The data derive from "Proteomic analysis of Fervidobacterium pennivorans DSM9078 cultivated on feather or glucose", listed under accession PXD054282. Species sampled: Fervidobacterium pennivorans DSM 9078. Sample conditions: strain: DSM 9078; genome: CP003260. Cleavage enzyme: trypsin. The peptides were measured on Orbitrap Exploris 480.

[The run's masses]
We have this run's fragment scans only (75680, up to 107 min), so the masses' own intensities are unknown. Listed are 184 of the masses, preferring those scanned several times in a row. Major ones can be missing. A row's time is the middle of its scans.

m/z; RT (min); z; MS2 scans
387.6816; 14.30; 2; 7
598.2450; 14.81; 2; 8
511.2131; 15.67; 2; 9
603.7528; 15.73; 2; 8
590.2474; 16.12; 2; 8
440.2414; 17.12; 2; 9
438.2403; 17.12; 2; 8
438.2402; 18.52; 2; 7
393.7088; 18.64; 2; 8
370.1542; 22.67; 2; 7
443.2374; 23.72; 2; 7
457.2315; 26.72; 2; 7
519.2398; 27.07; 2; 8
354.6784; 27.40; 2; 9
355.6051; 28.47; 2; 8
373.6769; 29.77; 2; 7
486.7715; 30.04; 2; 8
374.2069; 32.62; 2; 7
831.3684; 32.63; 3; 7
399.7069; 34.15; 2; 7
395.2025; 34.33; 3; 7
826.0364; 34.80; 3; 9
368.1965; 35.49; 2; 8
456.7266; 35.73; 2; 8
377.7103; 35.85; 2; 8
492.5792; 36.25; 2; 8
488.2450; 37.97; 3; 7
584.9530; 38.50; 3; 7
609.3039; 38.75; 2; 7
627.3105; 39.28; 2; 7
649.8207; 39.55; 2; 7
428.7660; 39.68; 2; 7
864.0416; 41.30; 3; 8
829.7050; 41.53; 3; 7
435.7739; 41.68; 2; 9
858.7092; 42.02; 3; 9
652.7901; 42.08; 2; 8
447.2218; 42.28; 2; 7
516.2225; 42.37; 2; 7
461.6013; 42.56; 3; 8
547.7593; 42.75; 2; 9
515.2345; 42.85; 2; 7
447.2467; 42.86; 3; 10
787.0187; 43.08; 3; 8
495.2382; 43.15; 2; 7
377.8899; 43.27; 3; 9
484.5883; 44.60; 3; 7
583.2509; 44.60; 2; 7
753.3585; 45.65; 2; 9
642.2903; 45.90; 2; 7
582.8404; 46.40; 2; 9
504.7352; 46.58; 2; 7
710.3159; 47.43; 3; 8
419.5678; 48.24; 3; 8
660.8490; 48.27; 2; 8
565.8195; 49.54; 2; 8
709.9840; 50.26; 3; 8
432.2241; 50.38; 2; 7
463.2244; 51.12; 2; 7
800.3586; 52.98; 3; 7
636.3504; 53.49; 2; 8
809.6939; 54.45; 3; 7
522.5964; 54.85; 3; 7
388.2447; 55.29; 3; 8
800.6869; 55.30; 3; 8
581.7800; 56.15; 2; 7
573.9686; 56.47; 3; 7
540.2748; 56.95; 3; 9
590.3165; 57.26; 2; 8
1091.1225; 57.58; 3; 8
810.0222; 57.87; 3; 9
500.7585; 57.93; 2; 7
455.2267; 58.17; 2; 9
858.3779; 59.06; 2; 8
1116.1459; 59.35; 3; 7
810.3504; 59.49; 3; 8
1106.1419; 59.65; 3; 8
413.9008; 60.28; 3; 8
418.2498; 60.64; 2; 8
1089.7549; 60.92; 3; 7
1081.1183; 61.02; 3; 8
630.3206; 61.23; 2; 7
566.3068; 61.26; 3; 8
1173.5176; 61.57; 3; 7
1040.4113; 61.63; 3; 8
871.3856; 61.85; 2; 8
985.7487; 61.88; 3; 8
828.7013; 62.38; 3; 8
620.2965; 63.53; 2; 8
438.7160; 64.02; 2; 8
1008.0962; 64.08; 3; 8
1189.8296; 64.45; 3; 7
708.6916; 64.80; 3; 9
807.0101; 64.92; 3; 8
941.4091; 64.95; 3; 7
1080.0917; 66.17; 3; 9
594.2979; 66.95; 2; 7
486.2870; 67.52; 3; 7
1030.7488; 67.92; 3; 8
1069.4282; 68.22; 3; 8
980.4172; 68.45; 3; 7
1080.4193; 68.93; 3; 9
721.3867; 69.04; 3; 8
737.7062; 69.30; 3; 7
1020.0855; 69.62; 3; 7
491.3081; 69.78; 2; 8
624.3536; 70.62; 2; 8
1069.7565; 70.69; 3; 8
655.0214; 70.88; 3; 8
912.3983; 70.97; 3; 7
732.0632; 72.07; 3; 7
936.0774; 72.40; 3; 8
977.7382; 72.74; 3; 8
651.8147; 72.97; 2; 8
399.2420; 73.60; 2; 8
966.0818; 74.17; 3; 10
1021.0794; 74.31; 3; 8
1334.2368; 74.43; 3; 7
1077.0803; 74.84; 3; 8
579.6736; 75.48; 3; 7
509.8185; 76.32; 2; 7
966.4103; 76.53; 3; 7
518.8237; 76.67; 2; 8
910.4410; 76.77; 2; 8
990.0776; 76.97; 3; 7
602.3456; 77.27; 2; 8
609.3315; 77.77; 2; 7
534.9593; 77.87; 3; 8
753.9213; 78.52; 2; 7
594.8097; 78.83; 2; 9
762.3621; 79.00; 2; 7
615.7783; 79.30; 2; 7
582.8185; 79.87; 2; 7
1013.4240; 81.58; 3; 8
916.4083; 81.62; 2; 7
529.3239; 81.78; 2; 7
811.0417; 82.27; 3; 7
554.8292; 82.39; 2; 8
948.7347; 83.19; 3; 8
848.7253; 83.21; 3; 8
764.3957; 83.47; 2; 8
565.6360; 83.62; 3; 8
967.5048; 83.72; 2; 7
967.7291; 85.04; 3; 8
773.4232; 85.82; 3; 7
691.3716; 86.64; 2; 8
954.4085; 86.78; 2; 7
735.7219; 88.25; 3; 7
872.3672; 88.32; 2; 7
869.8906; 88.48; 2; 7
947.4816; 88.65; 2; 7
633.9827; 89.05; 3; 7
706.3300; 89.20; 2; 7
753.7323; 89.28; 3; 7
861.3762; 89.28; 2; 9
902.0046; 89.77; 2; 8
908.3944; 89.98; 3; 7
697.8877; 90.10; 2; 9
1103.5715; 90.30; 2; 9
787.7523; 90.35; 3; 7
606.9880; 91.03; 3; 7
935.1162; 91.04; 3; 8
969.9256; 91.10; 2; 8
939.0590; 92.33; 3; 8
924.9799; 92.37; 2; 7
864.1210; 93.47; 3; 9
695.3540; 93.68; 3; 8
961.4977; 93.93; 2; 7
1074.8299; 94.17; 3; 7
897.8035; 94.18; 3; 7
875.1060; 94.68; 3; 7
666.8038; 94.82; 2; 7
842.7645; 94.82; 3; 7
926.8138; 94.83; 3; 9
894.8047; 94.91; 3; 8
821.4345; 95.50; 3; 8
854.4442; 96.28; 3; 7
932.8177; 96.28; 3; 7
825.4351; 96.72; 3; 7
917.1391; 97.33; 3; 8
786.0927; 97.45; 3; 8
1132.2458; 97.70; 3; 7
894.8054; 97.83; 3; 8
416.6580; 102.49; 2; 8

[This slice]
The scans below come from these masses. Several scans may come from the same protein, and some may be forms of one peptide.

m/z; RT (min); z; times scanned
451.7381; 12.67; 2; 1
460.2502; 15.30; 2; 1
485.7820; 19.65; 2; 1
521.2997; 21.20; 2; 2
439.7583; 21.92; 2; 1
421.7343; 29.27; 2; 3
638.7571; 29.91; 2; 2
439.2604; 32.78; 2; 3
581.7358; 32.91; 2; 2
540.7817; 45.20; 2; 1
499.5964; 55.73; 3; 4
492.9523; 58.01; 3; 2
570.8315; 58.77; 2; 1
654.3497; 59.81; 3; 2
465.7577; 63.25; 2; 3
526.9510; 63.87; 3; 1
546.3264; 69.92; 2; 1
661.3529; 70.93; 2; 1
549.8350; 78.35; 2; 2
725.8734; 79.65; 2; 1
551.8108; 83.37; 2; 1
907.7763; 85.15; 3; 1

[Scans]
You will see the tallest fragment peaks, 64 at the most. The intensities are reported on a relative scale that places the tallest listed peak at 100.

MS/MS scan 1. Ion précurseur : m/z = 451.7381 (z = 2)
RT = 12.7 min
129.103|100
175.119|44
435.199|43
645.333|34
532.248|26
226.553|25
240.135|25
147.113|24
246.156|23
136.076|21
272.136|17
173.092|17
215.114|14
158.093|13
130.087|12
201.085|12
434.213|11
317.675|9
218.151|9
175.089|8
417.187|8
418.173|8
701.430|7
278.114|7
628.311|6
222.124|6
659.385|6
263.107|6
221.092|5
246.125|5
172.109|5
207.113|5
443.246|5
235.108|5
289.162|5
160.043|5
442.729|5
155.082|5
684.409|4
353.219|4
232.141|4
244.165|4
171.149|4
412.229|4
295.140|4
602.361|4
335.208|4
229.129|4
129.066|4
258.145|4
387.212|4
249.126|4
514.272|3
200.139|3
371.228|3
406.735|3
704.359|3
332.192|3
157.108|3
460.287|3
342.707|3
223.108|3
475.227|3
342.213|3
Ranked matches:
#1 EKLGNDAR, firm
From: Large ribosomal subunit protein uL10 (rplJ, H9UF11)
Fragment assignments:
y1 175.119
y6 645.333
y5 532.248
b2-H2O 240.135
y2 246.156
y1-NH3 158.093
y6-NH3 628.311
precursor-H2O 2+ 442.729
b3-H2O 353.219
y2-NH3 229.129
b2 258.145
b3 371.228
y1-H2O 157.108
y4 475.227

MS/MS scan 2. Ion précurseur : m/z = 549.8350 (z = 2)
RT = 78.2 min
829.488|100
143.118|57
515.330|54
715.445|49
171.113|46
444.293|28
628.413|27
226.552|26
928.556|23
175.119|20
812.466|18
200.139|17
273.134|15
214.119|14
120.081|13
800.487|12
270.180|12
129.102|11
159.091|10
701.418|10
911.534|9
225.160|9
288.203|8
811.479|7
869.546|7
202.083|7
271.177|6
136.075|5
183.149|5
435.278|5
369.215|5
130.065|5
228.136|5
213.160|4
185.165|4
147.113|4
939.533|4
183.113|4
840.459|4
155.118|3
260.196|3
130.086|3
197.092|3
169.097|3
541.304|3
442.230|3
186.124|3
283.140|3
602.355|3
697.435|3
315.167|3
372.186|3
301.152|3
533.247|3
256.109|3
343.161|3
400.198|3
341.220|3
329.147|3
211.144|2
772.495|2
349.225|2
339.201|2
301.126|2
Ranked matches:
#1 GLVNSLAGVLR, firm
From: Large ribosomal subunit protein uL10 (rplJ, H9UF11)
Fragment assignments:
y8 829.488
a2 143.118
y5 515.330
y7 715.445
b2 171.113
y4 444.293
y6 628.413
y9 928.556
y1 175.119
y8-NH3 812.466
int. VN 214.119
b3 270.180
y9-NH3 911.534
y2 288.203
int. NS 202.083
y2-NH3 271.177
int. AGV 228.136
int. LV 213.160
int. LV-CO 185.165
int. VN-CO 186.124
int. VNS-H2O 283.140
y7-H2O 697.435
int. NSL 315.167
int. VNS 301.152
int. LAGV 341.220
y7-H2O 2+ 349.225

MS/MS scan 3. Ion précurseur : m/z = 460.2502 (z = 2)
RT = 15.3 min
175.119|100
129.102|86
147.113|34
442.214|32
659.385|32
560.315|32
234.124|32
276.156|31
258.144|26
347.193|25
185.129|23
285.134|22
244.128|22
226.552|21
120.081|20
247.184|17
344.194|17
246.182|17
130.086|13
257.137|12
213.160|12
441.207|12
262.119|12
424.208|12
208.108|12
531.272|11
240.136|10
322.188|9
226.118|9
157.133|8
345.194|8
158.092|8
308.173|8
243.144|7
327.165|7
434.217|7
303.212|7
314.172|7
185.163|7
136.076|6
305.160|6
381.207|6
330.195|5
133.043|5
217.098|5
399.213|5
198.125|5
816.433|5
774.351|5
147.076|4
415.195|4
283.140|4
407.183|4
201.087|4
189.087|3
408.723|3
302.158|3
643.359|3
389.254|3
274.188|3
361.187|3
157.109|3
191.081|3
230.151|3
Ranked matches: unidentified

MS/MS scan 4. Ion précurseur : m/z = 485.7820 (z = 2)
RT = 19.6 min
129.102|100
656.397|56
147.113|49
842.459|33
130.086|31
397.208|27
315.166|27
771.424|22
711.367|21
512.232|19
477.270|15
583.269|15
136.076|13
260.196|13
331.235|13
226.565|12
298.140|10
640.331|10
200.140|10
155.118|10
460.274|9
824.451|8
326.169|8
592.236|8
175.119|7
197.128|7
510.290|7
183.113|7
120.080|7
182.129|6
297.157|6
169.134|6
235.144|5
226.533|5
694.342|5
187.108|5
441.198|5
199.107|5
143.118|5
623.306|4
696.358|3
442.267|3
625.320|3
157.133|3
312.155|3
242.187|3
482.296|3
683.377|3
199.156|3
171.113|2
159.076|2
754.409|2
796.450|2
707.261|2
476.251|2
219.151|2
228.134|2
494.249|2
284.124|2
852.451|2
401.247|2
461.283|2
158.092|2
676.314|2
Ranked matches:
#1 KADPVEAIK, firm
From: Large ribosomal subunit protein uL10 (rplJ, H9UF11)
Fragment assignments:
y1-H2O 129.102
y6 656.397
y1 147.113
y8 842.459
y1-NH3 130.086
int. PVEA 397.208
b3 315.166
y7 771.424
b7 711.367
precursor-NH3 2+ 477.270
y2 260.196
y3 331.235
b3-NH3 298.140
b6 640.331
b2 200.140
y4 460.274
b8 824.451
int. PVE 326.169
int. PV 197.128
int. PVEAI 510.290
b2-NH3 183.113
b2-H2O 182.129
b3-H2O 297.157
int. PV-CO 169.134
b7-NH3 694.342
int. DPVE 441.198
b6-NH3 623.306
y4-H2O 442.267
b6-NH3 2+ 312.155
y2-H2O 242.187
a8 796.450
int. ADP 284.124

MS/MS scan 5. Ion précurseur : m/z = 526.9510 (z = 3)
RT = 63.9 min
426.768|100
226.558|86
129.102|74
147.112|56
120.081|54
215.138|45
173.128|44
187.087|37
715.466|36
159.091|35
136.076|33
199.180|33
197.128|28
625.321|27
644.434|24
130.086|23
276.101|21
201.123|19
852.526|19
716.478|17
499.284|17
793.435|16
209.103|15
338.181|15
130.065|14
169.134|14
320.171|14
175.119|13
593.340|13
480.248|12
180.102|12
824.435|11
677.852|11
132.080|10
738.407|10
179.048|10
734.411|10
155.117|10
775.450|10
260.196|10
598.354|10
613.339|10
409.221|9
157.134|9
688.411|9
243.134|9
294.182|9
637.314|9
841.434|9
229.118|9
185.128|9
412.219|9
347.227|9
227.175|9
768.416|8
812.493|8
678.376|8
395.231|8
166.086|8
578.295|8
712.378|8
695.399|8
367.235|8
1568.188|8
Ranked matches:
#1 KEQLVNELTETFK, firm
From: Large ribosomal subunit protein uL10 (rplJ, H9UF11)
Fragment assignments:
y1-H2O 129.102
y1 147.112
imm F 120.081
y5 625.321
y1-NH3 130.086
b4 499.284
y6 738.407
b5 598.354
y2 294.182
b7 841.434
b7-H2O 2+ 412.219
y3 395.231

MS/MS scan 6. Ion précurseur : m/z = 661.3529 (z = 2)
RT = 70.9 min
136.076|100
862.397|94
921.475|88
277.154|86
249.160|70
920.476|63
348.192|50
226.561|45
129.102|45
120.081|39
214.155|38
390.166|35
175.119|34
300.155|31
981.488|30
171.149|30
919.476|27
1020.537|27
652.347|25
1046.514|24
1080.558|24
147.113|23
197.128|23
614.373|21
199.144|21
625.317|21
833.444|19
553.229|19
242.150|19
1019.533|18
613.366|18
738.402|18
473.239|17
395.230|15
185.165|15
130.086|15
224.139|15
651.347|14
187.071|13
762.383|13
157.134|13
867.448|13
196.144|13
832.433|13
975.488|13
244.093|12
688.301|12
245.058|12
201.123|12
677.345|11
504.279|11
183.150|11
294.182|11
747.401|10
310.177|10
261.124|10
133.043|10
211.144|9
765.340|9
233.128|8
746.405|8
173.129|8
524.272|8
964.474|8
Compared with scan 5, the neutral mass is about 257.14 Da lighter. Shared peaks include that scan's y1, y2, y3, y5 and y6. Shifted by that mass: that scan's b4 to 242.150 (b2 here).
Ranked matches:
#1 QLVNELTETFK, firm
From: Large ribosomal subunit protein uL10 (rplJ, H9UF11)
Fragment assignments:
y2-NH3 277.154
y1-H2O 129.102
imm F 120.081
a2 214.155
y8 981.488
precursor-H2O 2+ 652.347
y9 1080.558
y1 147.113
y5 625.317
b2 242.150
y6 738.402
y3 395.230
y1-NH3 130.086
b2-H2O 224.139
y7 867.448
y2 294.182
y4 524.272
y8-NH3 964.474

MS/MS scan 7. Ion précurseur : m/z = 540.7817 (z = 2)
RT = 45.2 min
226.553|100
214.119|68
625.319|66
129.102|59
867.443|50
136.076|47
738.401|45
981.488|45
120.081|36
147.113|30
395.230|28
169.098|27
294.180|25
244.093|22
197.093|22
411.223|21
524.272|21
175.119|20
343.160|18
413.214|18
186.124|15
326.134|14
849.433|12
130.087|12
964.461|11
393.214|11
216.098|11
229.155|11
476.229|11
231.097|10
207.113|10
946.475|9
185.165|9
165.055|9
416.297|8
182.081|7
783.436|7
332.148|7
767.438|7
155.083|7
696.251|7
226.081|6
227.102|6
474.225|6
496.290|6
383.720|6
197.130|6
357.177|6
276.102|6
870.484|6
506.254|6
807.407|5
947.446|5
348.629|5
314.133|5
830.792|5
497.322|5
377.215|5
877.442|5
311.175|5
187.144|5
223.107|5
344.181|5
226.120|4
Relative to scan 6, the neutral mass is about 241.14 Da lighter. The peaks in common include that scan's y1, y2, y3, y4, y5, y6, y7 and y8.
Ranked matches:
#1 VNELTETFK, firm
From: Large ribosomal subunit protein uL10 (rplJ, H9UF11)
Fragment assignments:
b2 214.119
y5 625.319
y1-H2O 129.102
y7 867.443
y6 738.401
y8 981.488
imm F 120.081
y1 147.113
y3 395.230
y2 294.180
int. NE 244.093
b2-NH3 197.093
y4 524.272
b3 343.160
a2 186.124
b3-NH3 326.134
y7-H2O 849.433
y1-NH3 130.087
y8-NH3 964.461
int. NE-CO 216.098
int. TE 231.097
int. TET 332.148
int. NE-H2O 226.081
int. NEL 357.177
y4-H2O 506.254
int. TET-H2O 314.133
y3-H2O 377.215
int. ELT 344.181

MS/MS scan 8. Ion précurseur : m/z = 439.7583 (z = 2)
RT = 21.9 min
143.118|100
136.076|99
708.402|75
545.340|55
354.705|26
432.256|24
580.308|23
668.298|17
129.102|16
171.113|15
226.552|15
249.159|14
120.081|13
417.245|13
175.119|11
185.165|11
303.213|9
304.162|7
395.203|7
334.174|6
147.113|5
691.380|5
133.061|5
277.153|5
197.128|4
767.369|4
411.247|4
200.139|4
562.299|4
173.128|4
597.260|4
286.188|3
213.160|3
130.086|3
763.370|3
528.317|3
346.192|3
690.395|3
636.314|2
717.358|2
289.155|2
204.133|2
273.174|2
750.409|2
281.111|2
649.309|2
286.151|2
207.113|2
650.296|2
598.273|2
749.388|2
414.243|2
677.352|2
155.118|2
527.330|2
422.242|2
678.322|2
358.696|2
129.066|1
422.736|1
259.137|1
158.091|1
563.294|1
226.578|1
Ranked matches:
#1 GLYLERK, firm
From: Large ribosomal subunit protein uL10 (rplJ, H9UF11)
Fragment assignments:
a2 143.118
imm Y 136.076
y5 708.402
y4 545.340
y5 2+ 354.705
y3 432.256
y1-H2O 129.102
b2 171.113
int. LY-CO 249.159
y2 303.213
b3 334.174
y1 147.113
y5-NH3 691.380
int. LY 277.153
y6 2+ 411.247
int. YLER 562.299
y2-NH3 286.188
y1-NH3 130.086
y4-NH3 528.317
y5-NH3 2+ 346.192
y5-H2O 690.395
y4 2+ 273.174
int. ER 286.151
y3-H2O 414.243
y4-H2O 527.330
Likely also present: LVASDGYR [z=2] - y1 175.119, b2 213.160, y3 395.203, y5 597.260, y6 668.298, y7 767.369

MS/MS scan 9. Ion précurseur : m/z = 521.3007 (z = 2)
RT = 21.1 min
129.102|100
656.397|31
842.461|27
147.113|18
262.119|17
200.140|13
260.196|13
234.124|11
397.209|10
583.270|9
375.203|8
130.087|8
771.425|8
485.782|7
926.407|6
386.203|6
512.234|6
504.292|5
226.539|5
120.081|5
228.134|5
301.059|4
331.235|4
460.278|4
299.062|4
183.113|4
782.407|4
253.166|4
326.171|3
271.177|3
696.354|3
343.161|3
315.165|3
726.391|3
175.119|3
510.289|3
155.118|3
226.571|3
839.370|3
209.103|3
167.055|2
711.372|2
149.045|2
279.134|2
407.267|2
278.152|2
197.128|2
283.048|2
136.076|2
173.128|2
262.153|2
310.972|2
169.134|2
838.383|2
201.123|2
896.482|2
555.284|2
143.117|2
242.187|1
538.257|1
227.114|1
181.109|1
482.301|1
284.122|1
Against scan 4, this peptide measures about 71.04 Da heavier. Recurring here: that scan's y1, y2, y3, y4, y6, y7 and y8. Moved by the same mass: scan 4's b2 to 271.177 (b3 here), b3 to 386.203 (b4 here), b6 to 711.372 (b7 here), b7 to 782.407 (b8 here).
Ranked matches:
#1 AKADPVEAIK, firm
From: Large ribosomal subunit protein uL10 (rplJ, H9UF11)
Fragment assignments:
y1-H2O 129.102
y6 656.397
y8 842.461
y1 147.113
b2 200.140
y2 260.196
int. PVEA 397.209
y1-NH3 130.087
y7 771.425
y9 2+ 485.782
b4 386.203
y3 331.235
y4 460.278
b2-NH3 183.113
b8 782.407
b3-H2O 253.166
int. PVE 326.171
b3 271.177
int. KAD 315.165
int. PVEAI 510.289
b7 711.372
y2-H2O 242.187
int. ADP 284.122

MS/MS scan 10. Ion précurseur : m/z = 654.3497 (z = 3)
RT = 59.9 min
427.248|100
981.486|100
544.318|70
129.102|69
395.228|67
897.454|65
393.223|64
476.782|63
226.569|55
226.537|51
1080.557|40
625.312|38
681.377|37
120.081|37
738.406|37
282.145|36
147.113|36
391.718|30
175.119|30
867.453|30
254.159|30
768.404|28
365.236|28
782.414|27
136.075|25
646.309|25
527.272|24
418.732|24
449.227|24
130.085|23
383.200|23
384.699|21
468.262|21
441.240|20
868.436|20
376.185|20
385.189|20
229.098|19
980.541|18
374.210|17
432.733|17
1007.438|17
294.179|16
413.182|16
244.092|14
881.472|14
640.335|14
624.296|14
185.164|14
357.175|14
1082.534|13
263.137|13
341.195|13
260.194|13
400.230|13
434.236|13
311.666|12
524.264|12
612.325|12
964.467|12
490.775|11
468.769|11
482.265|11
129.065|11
Against scan 5, the neutral mass is about 382.20 Da heavier. Shared peaks include that scan's y1, y2, y3, y5 and y6. Shifted by that mass: scan 5's b4 to 881.472 (b7 here), b5 to 980.541 (b8 here).
Ranked matches:
#1 RPEKEQLVNELTETFK, firm
From: Large ribosomal subunit protein uL10 (rplJ, H9UF11)
Fragment assignments:
y8 981.486
y1-H2O 129.102
y3 395.228
y9 1080.557
y5 625.312
imm F 120.081
y6 738.406
y1 147.113
y7 867.453
b2 254.159
b6 768.404
y1-NH3 130.085
b3 383.200
b6 2+ 384.699
b7 2+ 441.240
b6-NH3 2+ 376.185
b8 980.541
b7-NH3 2+ 432.733
y2 294.179
b7 881.472
b5 640.335
int. NEL 357.175
b5-H2O 2+ 311.666
y4 524.264
b10 2+ 612.325
y8-NH3 964.467
b8 2+ 490.775
b8-NH3 2+ 482.265

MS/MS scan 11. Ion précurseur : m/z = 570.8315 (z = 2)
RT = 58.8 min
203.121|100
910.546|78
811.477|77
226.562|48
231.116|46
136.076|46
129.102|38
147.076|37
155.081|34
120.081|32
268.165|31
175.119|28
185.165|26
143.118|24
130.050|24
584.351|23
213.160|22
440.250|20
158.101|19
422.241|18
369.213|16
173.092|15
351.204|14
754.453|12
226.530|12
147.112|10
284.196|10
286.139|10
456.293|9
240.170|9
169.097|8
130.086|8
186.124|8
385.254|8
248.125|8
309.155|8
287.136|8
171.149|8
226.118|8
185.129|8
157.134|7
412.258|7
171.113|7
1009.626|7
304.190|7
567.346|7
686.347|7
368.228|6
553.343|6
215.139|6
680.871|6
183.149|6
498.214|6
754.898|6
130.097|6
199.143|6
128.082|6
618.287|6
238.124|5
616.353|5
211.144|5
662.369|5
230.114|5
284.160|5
Ranked matches:
#1 MVVGGIQAPIR, firm
From: Large ribosomal subunit protein uL10 (rplJ, H9UF11)
Fragment assignments:
a2 203.121
y9 910.546
y8 811.477
b2 231.116
y1 175.119
y5 584.351
y7 754.453
y4 456.293
y3 385.254
y3-NH3 368.228

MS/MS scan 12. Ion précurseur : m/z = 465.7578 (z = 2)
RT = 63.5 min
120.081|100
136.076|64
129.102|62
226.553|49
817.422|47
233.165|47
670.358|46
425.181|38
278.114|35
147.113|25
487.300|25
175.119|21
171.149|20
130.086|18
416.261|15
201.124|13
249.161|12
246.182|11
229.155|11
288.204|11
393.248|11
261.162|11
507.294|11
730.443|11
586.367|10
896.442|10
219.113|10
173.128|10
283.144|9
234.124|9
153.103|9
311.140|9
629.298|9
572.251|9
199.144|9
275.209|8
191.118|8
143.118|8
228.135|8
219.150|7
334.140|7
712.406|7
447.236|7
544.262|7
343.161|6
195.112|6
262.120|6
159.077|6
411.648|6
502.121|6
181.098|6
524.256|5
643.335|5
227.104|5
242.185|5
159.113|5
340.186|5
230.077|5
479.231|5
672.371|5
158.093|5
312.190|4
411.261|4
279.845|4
Ranked matches:
#1 IFYNFVK, firm
From: Large ribosomal subunit protein uL10 (rplJ, H9UF11)
Fragment assignments:
imm F 120.081
imm Y 136.076
y1-H2O 129.102
y6 817.422
a2 233.165
y5 670.358
int. FYN 425.181
int. YN 278.114
y1 147.113
y1-NH3 130.086
y2 246.182
y2-NH3 229.155
y3 393.248
b2 261.162
y4 507.294
int. FY-CO 283.144
int. NF-CO 234.124
int. FY 311.140
int. FYNF 572.251
int. NF 262.120
int. YNFV 524.256

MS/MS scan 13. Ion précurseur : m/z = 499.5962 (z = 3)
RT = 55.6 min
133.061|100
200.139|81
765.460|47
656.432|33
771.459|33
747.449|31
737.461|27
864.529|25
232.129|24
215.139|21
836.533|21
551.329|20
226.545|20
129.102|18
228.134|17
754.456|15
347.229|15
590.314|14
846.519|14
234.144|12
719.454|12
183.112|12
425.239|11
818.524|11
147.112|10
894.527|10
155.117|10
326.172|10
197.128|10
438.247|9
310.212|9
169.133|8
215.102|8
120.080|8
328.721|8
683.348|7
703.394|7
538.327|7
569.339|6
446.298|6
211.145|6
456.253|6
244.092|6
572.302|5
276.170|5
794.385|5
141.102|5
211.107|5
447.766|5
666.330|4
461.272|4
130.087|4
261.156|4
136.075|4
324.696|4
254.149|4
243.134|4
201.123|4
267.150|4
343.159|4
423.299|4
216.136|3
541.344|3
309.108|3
Ranked matches:
#1 KFFAGDQLENLSK, good
From: Large ribosomal subunit protein uL10 (rplJ, H9UF11)
Fragment assignments:
y1-H2O 129.102
y3 347.229
y5 590.314
y2 234.144
y1 147.112
imm F 120.080
y6 703.394
y5-H2O 572.302
b2 276.170
b7 794.385
b6 666.330
y4 461.272
y1-NH3 130.087
b5-H2O 2+ 267.150
y2-H2O 216.136
Likely also present: NIDPIVLSK [z=2] - b2 228.134, b3 343.159, y4 446.298, y6 656.432, y7 771.459

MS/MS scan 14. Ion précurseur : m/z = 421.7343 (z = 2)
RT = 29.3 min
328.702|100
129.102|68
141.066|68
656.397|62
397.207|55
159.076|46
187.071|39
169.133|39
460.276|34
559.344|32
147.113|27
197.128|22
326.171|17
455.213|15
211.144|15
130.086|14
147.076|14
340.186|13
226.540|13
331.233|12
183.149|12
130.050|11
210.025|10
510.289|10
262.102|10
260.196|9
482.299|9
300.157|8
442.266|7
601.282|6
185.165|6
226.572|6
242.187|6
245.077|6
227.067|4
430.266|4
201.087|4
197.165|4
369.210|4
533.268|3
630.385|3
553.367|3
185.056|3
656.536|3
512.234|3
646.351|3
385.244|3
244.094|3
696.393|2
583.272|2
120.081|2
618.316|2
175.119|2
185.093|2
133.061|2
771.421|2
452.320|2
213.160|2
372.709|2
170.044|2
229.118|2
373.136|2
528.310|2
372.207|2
Compared with scan 4, this peptide measures about 128.10 Da lighter. Shared peaks include that scan's y1, y2, y3, y4, y6 and y7. Moved by the same mass: scan 4's b3 to 187.071 (b2 here), b6 to 512.234 (b5 here), b7 to 583.272 (b6 here).
Ranked matches:
#1 ADPVEAIK, firm
From: Large ribosomal subunit protein uL10 (rplJ, H9UF11)
Fragment assignments:
y6 2+ 328.702
y1-H2O 129.102
y6 656.397
int. PVEA 397.207
a2 159.076
b2 187.071
int. PV-CO 169.133
y4 460.276
y5 559.344
y1 147.113
int. PV 197.128
int. PVE 326.171
y1-NH3 130.086
y3 331.233
int. PVEAI 510.289
y2 260.196
int. VEA 300.157
y4-H2O 442.266
y2-H2O 242.187
int. EA 201.087
b5 512.234
b6 583.272
y7 771.421
int. VE 229.118

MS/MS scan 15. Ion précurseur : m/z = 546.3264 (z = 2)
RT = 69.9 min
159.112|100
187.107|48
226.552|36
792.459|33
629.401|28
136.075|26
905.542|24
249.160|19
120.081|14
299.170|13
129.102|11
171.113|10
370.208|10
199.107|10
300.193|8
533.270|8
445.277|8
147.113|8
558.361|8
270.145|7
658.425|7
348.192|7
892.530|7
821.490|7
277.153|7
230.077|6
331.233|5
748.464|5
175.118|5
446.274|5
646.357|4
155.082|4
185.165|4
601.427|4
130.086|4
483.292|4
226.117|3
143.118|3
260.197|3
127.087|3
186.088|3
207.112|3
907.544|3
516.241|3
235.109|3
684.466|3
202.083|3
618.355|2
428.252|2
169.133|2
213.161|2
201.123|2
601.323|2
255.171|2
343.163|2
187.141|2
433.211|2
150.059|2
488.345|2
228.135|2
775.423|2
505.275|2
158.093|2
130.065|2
Ranked matches:
#1 SVLYALNAIK, firm
From: Large ribosomal subunit protein uL10 (rplJ, H9UF11)
Fragment assignments:
a2 159.112
b2 187.107
y7 792.459
y6 629.401
imm Y 136.075
y8 905.542
int. LY-CO 249.160
int. ALN 299.170
y1-H2O 129.102
int. ALNA 370.208
b3 300.193
y4 445.277
y1 147.113
y5 558.361
int. LYA 348.192
int. LY 277.153
y3 331.233
int. VL-CO 185.165
y1-NH3 130.086
y2 260.197
int. NA 186.088
int. YA-CO 207.112
int. YA 235.109
y4-NH3 428.252
int. VL 213.161
int. LN 228.135
y7-NH3 775.423
int. NA-CO 158.093

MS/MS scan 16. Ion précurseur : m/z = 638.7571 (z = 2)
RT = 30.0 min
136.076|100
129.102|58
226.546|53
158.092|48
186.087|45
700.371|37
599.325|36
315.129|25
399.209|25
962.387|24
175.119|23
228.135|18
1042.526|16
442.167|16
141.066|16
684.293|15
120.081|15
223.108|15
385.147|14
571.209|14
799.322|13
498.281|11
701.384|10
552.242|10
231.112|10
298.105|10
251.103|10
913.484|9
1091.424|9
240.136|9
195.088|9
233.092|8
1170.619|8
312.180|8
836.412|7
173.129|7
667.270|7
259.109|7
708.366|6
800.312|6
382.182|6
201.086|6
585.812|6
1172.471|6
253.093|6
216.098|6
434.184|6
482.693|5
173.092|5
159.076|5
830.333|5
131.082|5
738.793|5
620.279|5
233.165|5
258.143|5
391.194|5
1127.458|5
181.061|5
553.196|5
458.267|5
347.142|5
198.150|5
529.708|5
Ranked matches:
#1 NAEYDLEGHDN, firm
From: Large ribosomal subunit protein uL10 (rplJ, H9UF11)
Fragment assignments:
imm Y 136.076
a2 158.092
b2 186.087
b3 315.129
y8 962.387
y4 442.167
y6 684.293
y3 385.147
y5 571.209
y7 799.322
b3-NH3 298.105
y9 1091.424
y6-NH3 667.270
y5-H2O 553.196

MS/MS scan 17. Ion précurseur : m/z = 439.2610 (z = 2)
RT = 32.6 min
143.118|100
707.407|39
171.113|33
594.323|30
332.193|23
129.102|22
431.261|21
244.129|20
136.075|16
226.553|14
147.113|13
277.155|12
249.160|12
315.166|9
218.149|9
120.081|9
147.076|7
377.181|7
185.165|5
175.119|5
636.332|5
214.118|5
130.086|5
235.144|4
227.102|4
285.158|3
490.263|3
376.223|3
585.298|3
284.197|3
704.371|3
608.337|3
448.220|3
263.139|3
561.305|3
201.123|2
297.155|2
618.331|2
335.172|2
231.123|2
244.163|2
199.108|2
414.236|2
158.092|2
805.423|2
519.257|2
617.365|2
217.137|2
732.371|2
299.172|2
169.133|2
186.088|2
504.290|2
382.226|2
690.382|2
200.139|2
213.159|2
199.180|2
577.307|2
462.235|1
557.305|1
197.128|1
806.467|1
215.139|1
Ranked matches:
#1 AVLYVNAK, firm
From: Large ribosomal subunit protein uL10 (rplJ, H9UF11)
Fragment assignments:
a2 143.118
y6 707.407
b2 171.113
y5 594.323
y3 332.193
y1-H2O 129.102
y4 431.261
imm Y 136.075
y1 147.113
int. LY 277.155
int. LY-CO 249.160
y3-NH3 315.166
y2 218.149
int. YVN 377.181
int. VL-CO 185.165
int. VN 214.118
y1-NH3 130.086
int. YV-CO 235.144
int. VNA 285.158
int. LYVN 490.263
int. VLY 376.223
b3 284.197
int. YVNA 448.220
int. YV 263.139
y2-NH3 201.123
y4-NH3 414.236
int. NA-CO 158.092
int. NA 186.088
y6-NH3 690.382
y2-H2O 200.139
int. VL 213.159

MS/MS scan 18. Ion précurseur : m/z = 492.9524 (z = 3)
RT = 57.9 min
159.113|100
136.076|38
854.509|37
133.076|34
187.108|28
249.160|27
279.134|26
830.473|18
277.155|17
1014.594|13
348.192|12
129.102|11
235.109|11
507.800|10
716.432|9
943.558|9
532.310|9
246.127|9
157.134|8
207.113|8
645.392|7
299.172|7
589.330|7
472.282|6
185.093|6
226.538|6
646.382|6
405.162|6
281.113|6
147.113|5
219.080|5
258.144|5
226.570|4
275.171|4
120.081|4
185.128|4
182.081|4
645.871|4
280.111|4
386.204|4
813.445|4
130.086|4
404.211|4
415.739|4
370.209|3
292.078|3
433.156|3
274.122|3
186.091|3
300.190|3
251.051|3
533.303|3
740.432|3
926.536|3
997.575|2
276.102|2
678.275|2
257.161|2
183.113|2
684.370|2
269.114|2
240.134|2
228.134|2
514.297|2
Against scan 15, this peptide measures about 385.20 Da heavier. Recurring here: scan 15's b2, b3 and y1. Shifted by that mass: that scan's y2 to 645.392 (y5 here), y3 to 716.432 (y6 here), y4 to 830.473 (y7 here), y5 to 943.558 (y8 here), y6 to 1014.594 (y9 here).
Ranked matches:
#1 SVLYALNAIKEQK, firm
From: Large ribosomal subunit protein uL10 (rplJ, H9UF11)
Fragment assignments:
a2 159.113
imm Y 136.076
b2 187.108
int. LY-CO 249.160
y7 830.473
int. LY 277.155
y9 1014.594
int. LYA 348.192
y1-H2O 129.102
int. YA 235.109
y9 2+ 507.800
y6 716.432
y8 943.558
y4 532.310
int. AL-CO 157.134
int. YA-CO 207.113
y5 645.392
int. ALN 299.172
y10 2+ 589.330
y8 2+ 472.282
y1 147.113
y2-NH3 258.144
y2 275.171
int. AL 185.128
y11 2+ 645.871
y3-H2O 386.204
y7-NH3 813.445
y1-NH3 130.086
y3 404.211
y7 2+ 415.739
int. ALNA 370.209
b3 300.190
y8-NH3 926.536
y9-NH3 997.575
y2-H2O 257.161
int. LN 228.134
y4-H2O 514.297

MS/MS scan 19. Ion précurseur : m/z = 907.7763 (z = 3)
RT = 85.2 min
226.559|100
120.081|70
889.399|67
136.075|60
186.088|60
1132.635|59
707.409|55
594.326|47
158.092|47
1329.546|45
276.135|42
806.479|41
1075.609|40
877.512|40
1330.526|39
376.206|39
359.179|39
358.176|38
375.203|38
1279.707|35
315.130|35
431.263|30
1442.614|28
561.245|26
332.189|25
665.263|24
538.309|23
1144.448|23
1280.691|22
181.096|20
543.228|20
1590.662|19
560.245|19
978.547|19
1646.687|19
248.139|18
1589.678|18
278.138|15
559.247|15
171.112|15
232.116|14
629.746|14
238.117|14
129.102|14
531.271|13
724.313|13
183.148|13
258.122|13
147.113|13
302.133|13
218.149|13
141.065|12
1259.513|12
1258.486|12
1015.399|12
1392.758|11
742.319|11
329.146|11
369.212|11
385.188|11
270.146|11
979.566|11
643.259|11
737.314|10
Relative to scan 17, this peptide measures about 1843.80 Da heavier. The peaks in common include scan 17's y1, y2, y3, y4, y5 and y6.
Ranked matches:
#1 NAEYDLEGHDNALFGPTAVLYVNAK, firm
From: Large ribosomal subunit protein uL10 (rplJ, H9UF11)
Fragment assignments:
imm F 120.081
imm Y 136.075
b2 186.088
y11 1132.635
y6 707.409
y5 594.326
a2 158.092
b12 1329.546
y7 806.479
y10 1075.609
y8 877.512
y12 1279.707
b3 315.130
y4 431.263
b13 1442.614
y3 332.189
b12 2+ 665.263
y10 2+ 538.309
b10 1144.448
y9 978.547
b15 1646.687
b14 1589.678
int. AV 171.112
b11 2+ 629.746
y1-H2O 129.102
y1 147.113
y2 218.149
b11 1258.486
int. PTAV 369.212
int. PTA 270.146

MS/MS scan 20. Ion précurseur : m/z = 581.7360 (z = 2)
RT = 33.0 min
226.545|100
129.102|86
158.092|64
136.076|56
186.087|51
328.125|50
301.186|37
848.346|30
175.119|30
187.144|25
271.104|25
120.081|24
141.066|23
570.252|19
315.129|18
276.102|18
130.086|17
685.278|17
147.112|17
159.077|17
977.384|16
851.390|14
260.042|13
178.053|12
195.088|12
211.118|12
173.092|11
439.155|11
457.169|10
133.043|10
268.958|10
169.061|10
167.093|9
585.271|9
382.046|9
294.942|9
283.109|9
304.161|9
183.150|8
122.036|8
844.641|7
Against scan 16, the neutral mass is about 114.04 Da lighter. The peaks in common include scan 16's b2 and b3. Moved by the same mass: that scan's y3 to 271.104 (y2 here), y4 to 328.125 (y3 here), y5 to 457.169 (y4 here), y6 to 570.252 (y5 here), y7 to 685.278 (y6 here).
Ranked matches:
#1 NAEYDLEGHD, firm
From: Large ribosomal subunit protein uL10 (rplJ, H9UF11)
Fragment assignments:
a2 158.092
imm Y 136.076
b2 186.087
y3 328.125
y7 848.346
y2 271.104
y5 570.252
b3 315.129
y6 685.278
y8 977.384
int. GH 195.088
y4-H2O 439.155
y4 457.169
b2-NH3 169.061
int. GH-CO 167.093

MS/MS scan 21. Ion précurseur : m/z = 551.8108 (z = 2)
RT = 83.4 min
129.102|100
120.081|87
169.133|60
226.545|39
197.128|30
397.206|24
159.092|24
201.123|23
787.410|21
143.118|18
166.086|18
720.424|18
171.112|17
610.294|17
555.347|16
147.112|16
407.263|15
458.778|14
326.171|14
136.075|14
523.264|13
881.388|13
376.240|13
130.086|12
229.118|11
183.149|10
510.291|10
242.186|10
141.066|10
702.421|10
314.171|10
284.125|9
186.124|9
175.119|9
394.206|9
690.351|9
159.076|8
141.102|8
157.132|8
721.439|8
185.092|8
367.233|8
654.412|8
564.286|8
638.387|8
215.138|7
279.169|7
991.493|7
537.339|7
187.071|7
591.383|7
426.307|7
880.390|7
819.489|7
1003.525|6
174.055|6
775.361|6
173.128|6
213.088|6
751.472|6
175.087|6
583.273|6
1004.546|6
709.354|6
Compared with scan 14, this peptide measures about 260.15 Da heavier. Recurring here: that scan's b2 and b6. Moved by the same mass, divided by the ion's charge: scan 14's y1 to 407.263 (y3 here), y3 to 591.383 (y5 here), y4 to 720.424 (y6 here), y5 to 819.489 (y7 here), y6 2+ to 458.778 (y8 2+ here).
Ranked matches:
#1 ADPVEAIKIF, firm
From: Large ribosomal subunit protein uL10 (rplJ, H9UF11)
Fragment assignments:
imm F 120.081
int. PVEA 397.206
y1 166.086
y6 720.424
y3 407.263
y8 2+ 458.778
int. PVE 326.171
int. PVEAI 510.291
y6-H2O 702.421
int. EAI 314.171
b3 284.125
a2 159.076
int. PVEAIK 638.387
y2 279.169
b2 187.071
y5 591.383
int. AIKI 426.307
y7 819.489
b6 583.273

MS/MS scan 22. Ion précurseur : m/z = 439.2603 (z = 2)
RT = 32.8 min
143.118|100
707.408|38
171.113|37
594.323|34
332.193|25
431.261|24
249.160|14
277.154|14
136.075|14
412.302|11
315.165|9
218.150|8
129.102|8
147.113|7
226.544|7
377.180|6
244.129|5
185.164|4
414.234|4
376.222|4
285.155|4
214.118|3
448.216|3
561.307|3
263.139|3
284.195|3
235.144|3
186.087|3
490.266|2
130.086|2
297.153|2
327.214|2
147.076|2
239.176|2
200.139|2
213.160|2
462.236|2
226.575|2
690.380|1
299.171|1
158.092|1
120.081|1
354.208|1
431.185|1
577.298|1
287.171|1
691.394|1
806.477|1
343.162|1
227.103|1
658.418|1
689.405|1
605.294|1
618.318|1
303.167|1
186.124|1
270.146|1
Same precursor as scan 17 and at about the same time. The peaks in common include scan 17's b2, b3, y1, y2, y3, y4, y5 and y6.
Ranked matches:
#1 AVLYVNAK, firm
From: Large ribosomal subunit protein uL10 (rplJ, H9UF11)
Fragment assignments:
a2 143.118
y6 707.408
b2 171.113
y5 594.323
y3 332.193
y4 431.261
int. LY-CO 249.160
int. LY 277.154
imm Y 136.075
y3-NH3 315.165
y2 218.150
y1-H2O 129.102
y1 147.113
int. YVN 377.180
int. VL-CO 185.164
y4-NH3 414.234
int. VLY 376.222
int. VNA 285.155
int. VN 214.118
int. YVNA 448.216
int. YV 263.139
b3 284.195
int. YV-CO 235.144
int. NA 186.087
int. LYVN 490.266
y1-NH3 130.086
y2-H2O 200.139
int. VL 213.160
y6-NH3 690.380
int. NA-CO 158.092
y6 2+ 354.208
y5-NH3 577.298
y7 806.477
int. VN-CO 186.124

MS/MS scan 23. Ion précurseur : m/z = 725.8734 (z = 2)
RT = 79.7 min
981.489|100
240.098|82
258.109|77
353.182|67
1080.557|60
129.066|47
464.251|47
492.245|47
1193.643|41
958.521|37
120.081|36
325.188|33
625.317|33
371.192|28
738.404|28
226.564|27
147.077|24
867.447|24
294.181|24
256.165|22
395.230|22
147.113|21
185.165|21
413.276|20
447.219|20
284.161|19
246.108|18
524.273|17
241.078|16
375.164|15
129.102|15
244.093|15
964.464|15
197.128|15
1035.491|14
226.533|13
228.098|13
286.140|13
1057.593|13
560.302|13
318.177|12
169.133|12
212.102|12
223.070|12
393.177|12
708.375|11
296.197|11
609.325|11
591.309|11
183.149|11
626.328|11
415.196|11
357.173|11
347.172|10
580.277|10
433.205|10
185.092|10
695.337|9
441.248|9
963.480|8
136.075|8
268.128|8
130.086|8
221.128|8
Relative to scan 5, this peptide measures about 128.10 Da lighter. Shared peaks include scan 5's y1, y2, y3, y5 and y6. Moved by the same mass: scan 5's b4 to 371.192 (b3 here).
Ranked matches:
#1 EQLVNELTETFK, firm
From: Large ribosomal subunit protein uL10 (rplJ, H9UF11)
Fragment assignments:
y8 981.489
b2-H2O 240.098
b2 258.109
b3-H2O 353.182
y9 1080.557
y10 1193.643
imm F 120.081
y5 625.317
b3 371.192
y6 738.404
y7 867.447
y2 294.181
y3 395.230
y1 147.113
y4 524.273
y1-H2O 129.102
int. NE 244.093
y8-NH3 964.464
b6-H2O 695.337
y8-H2O 963.480
y1-NH3 130.086

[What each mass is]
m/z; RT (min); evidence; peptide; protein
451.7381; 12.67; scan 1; EKLGNDAR; rplJ
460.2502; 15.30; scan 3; unassigned; -
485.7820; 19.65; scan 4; KADPVEAIK; rplJ
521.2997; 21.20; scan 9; AKADPVEAIK; rplJ
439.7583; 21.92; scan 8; GLYLERK; rplJ
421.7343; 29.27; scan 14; ADPVEAIK; rplJ
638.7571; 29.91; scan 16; NAEYDLEGHDN; rplJ
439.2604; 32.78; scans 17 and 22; AVLYVNAK; rplJ
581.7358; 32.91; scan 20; NAEYDLEGHD; rplJ
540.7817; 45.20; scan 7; VNELTETFK; rplJ
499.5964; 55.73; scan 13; KFFAGDQLENLSK; rplJ
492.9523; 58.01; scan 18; SVLYALNAIKEQK; rplJ
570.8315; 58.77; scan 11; MVVGGIQAPIR; rplJ
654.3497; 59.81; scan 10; RPEKEQLVNELTETFK; rplJ
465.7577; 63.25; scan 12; IFYNFVK; rplJ
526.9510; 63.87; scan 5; KEQLVNELTETFK; rplJ
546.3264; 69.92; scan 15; SVLYALNAIK; rplJ
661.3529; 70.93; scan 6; QLVNELTETFK; rplJ
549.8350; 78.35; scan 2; GLVNSLAGVLR; rplJ
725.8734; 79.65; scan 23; EQLVNELTETFK; rplJ
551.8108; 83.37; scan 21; ADPVEAIKIF; rplJ
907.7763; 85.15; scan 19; NAEYDLEGHDNALFGPTAVLYVNAK; rplJ

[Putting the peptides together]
- Scans 1, 2, 4, 5, 6, 7, 8, 9, 10, 11, 12, 13, 14, 15, 16, 17, 18, 19, 20, 21, 22 and 23: 21 peptides of Large ribosomal subunit protein uL10 (rplJ, H9UF11). These scans cover residues 4-19, 46-53, 68-107, 117-135 and 145-179 of its 182 residues.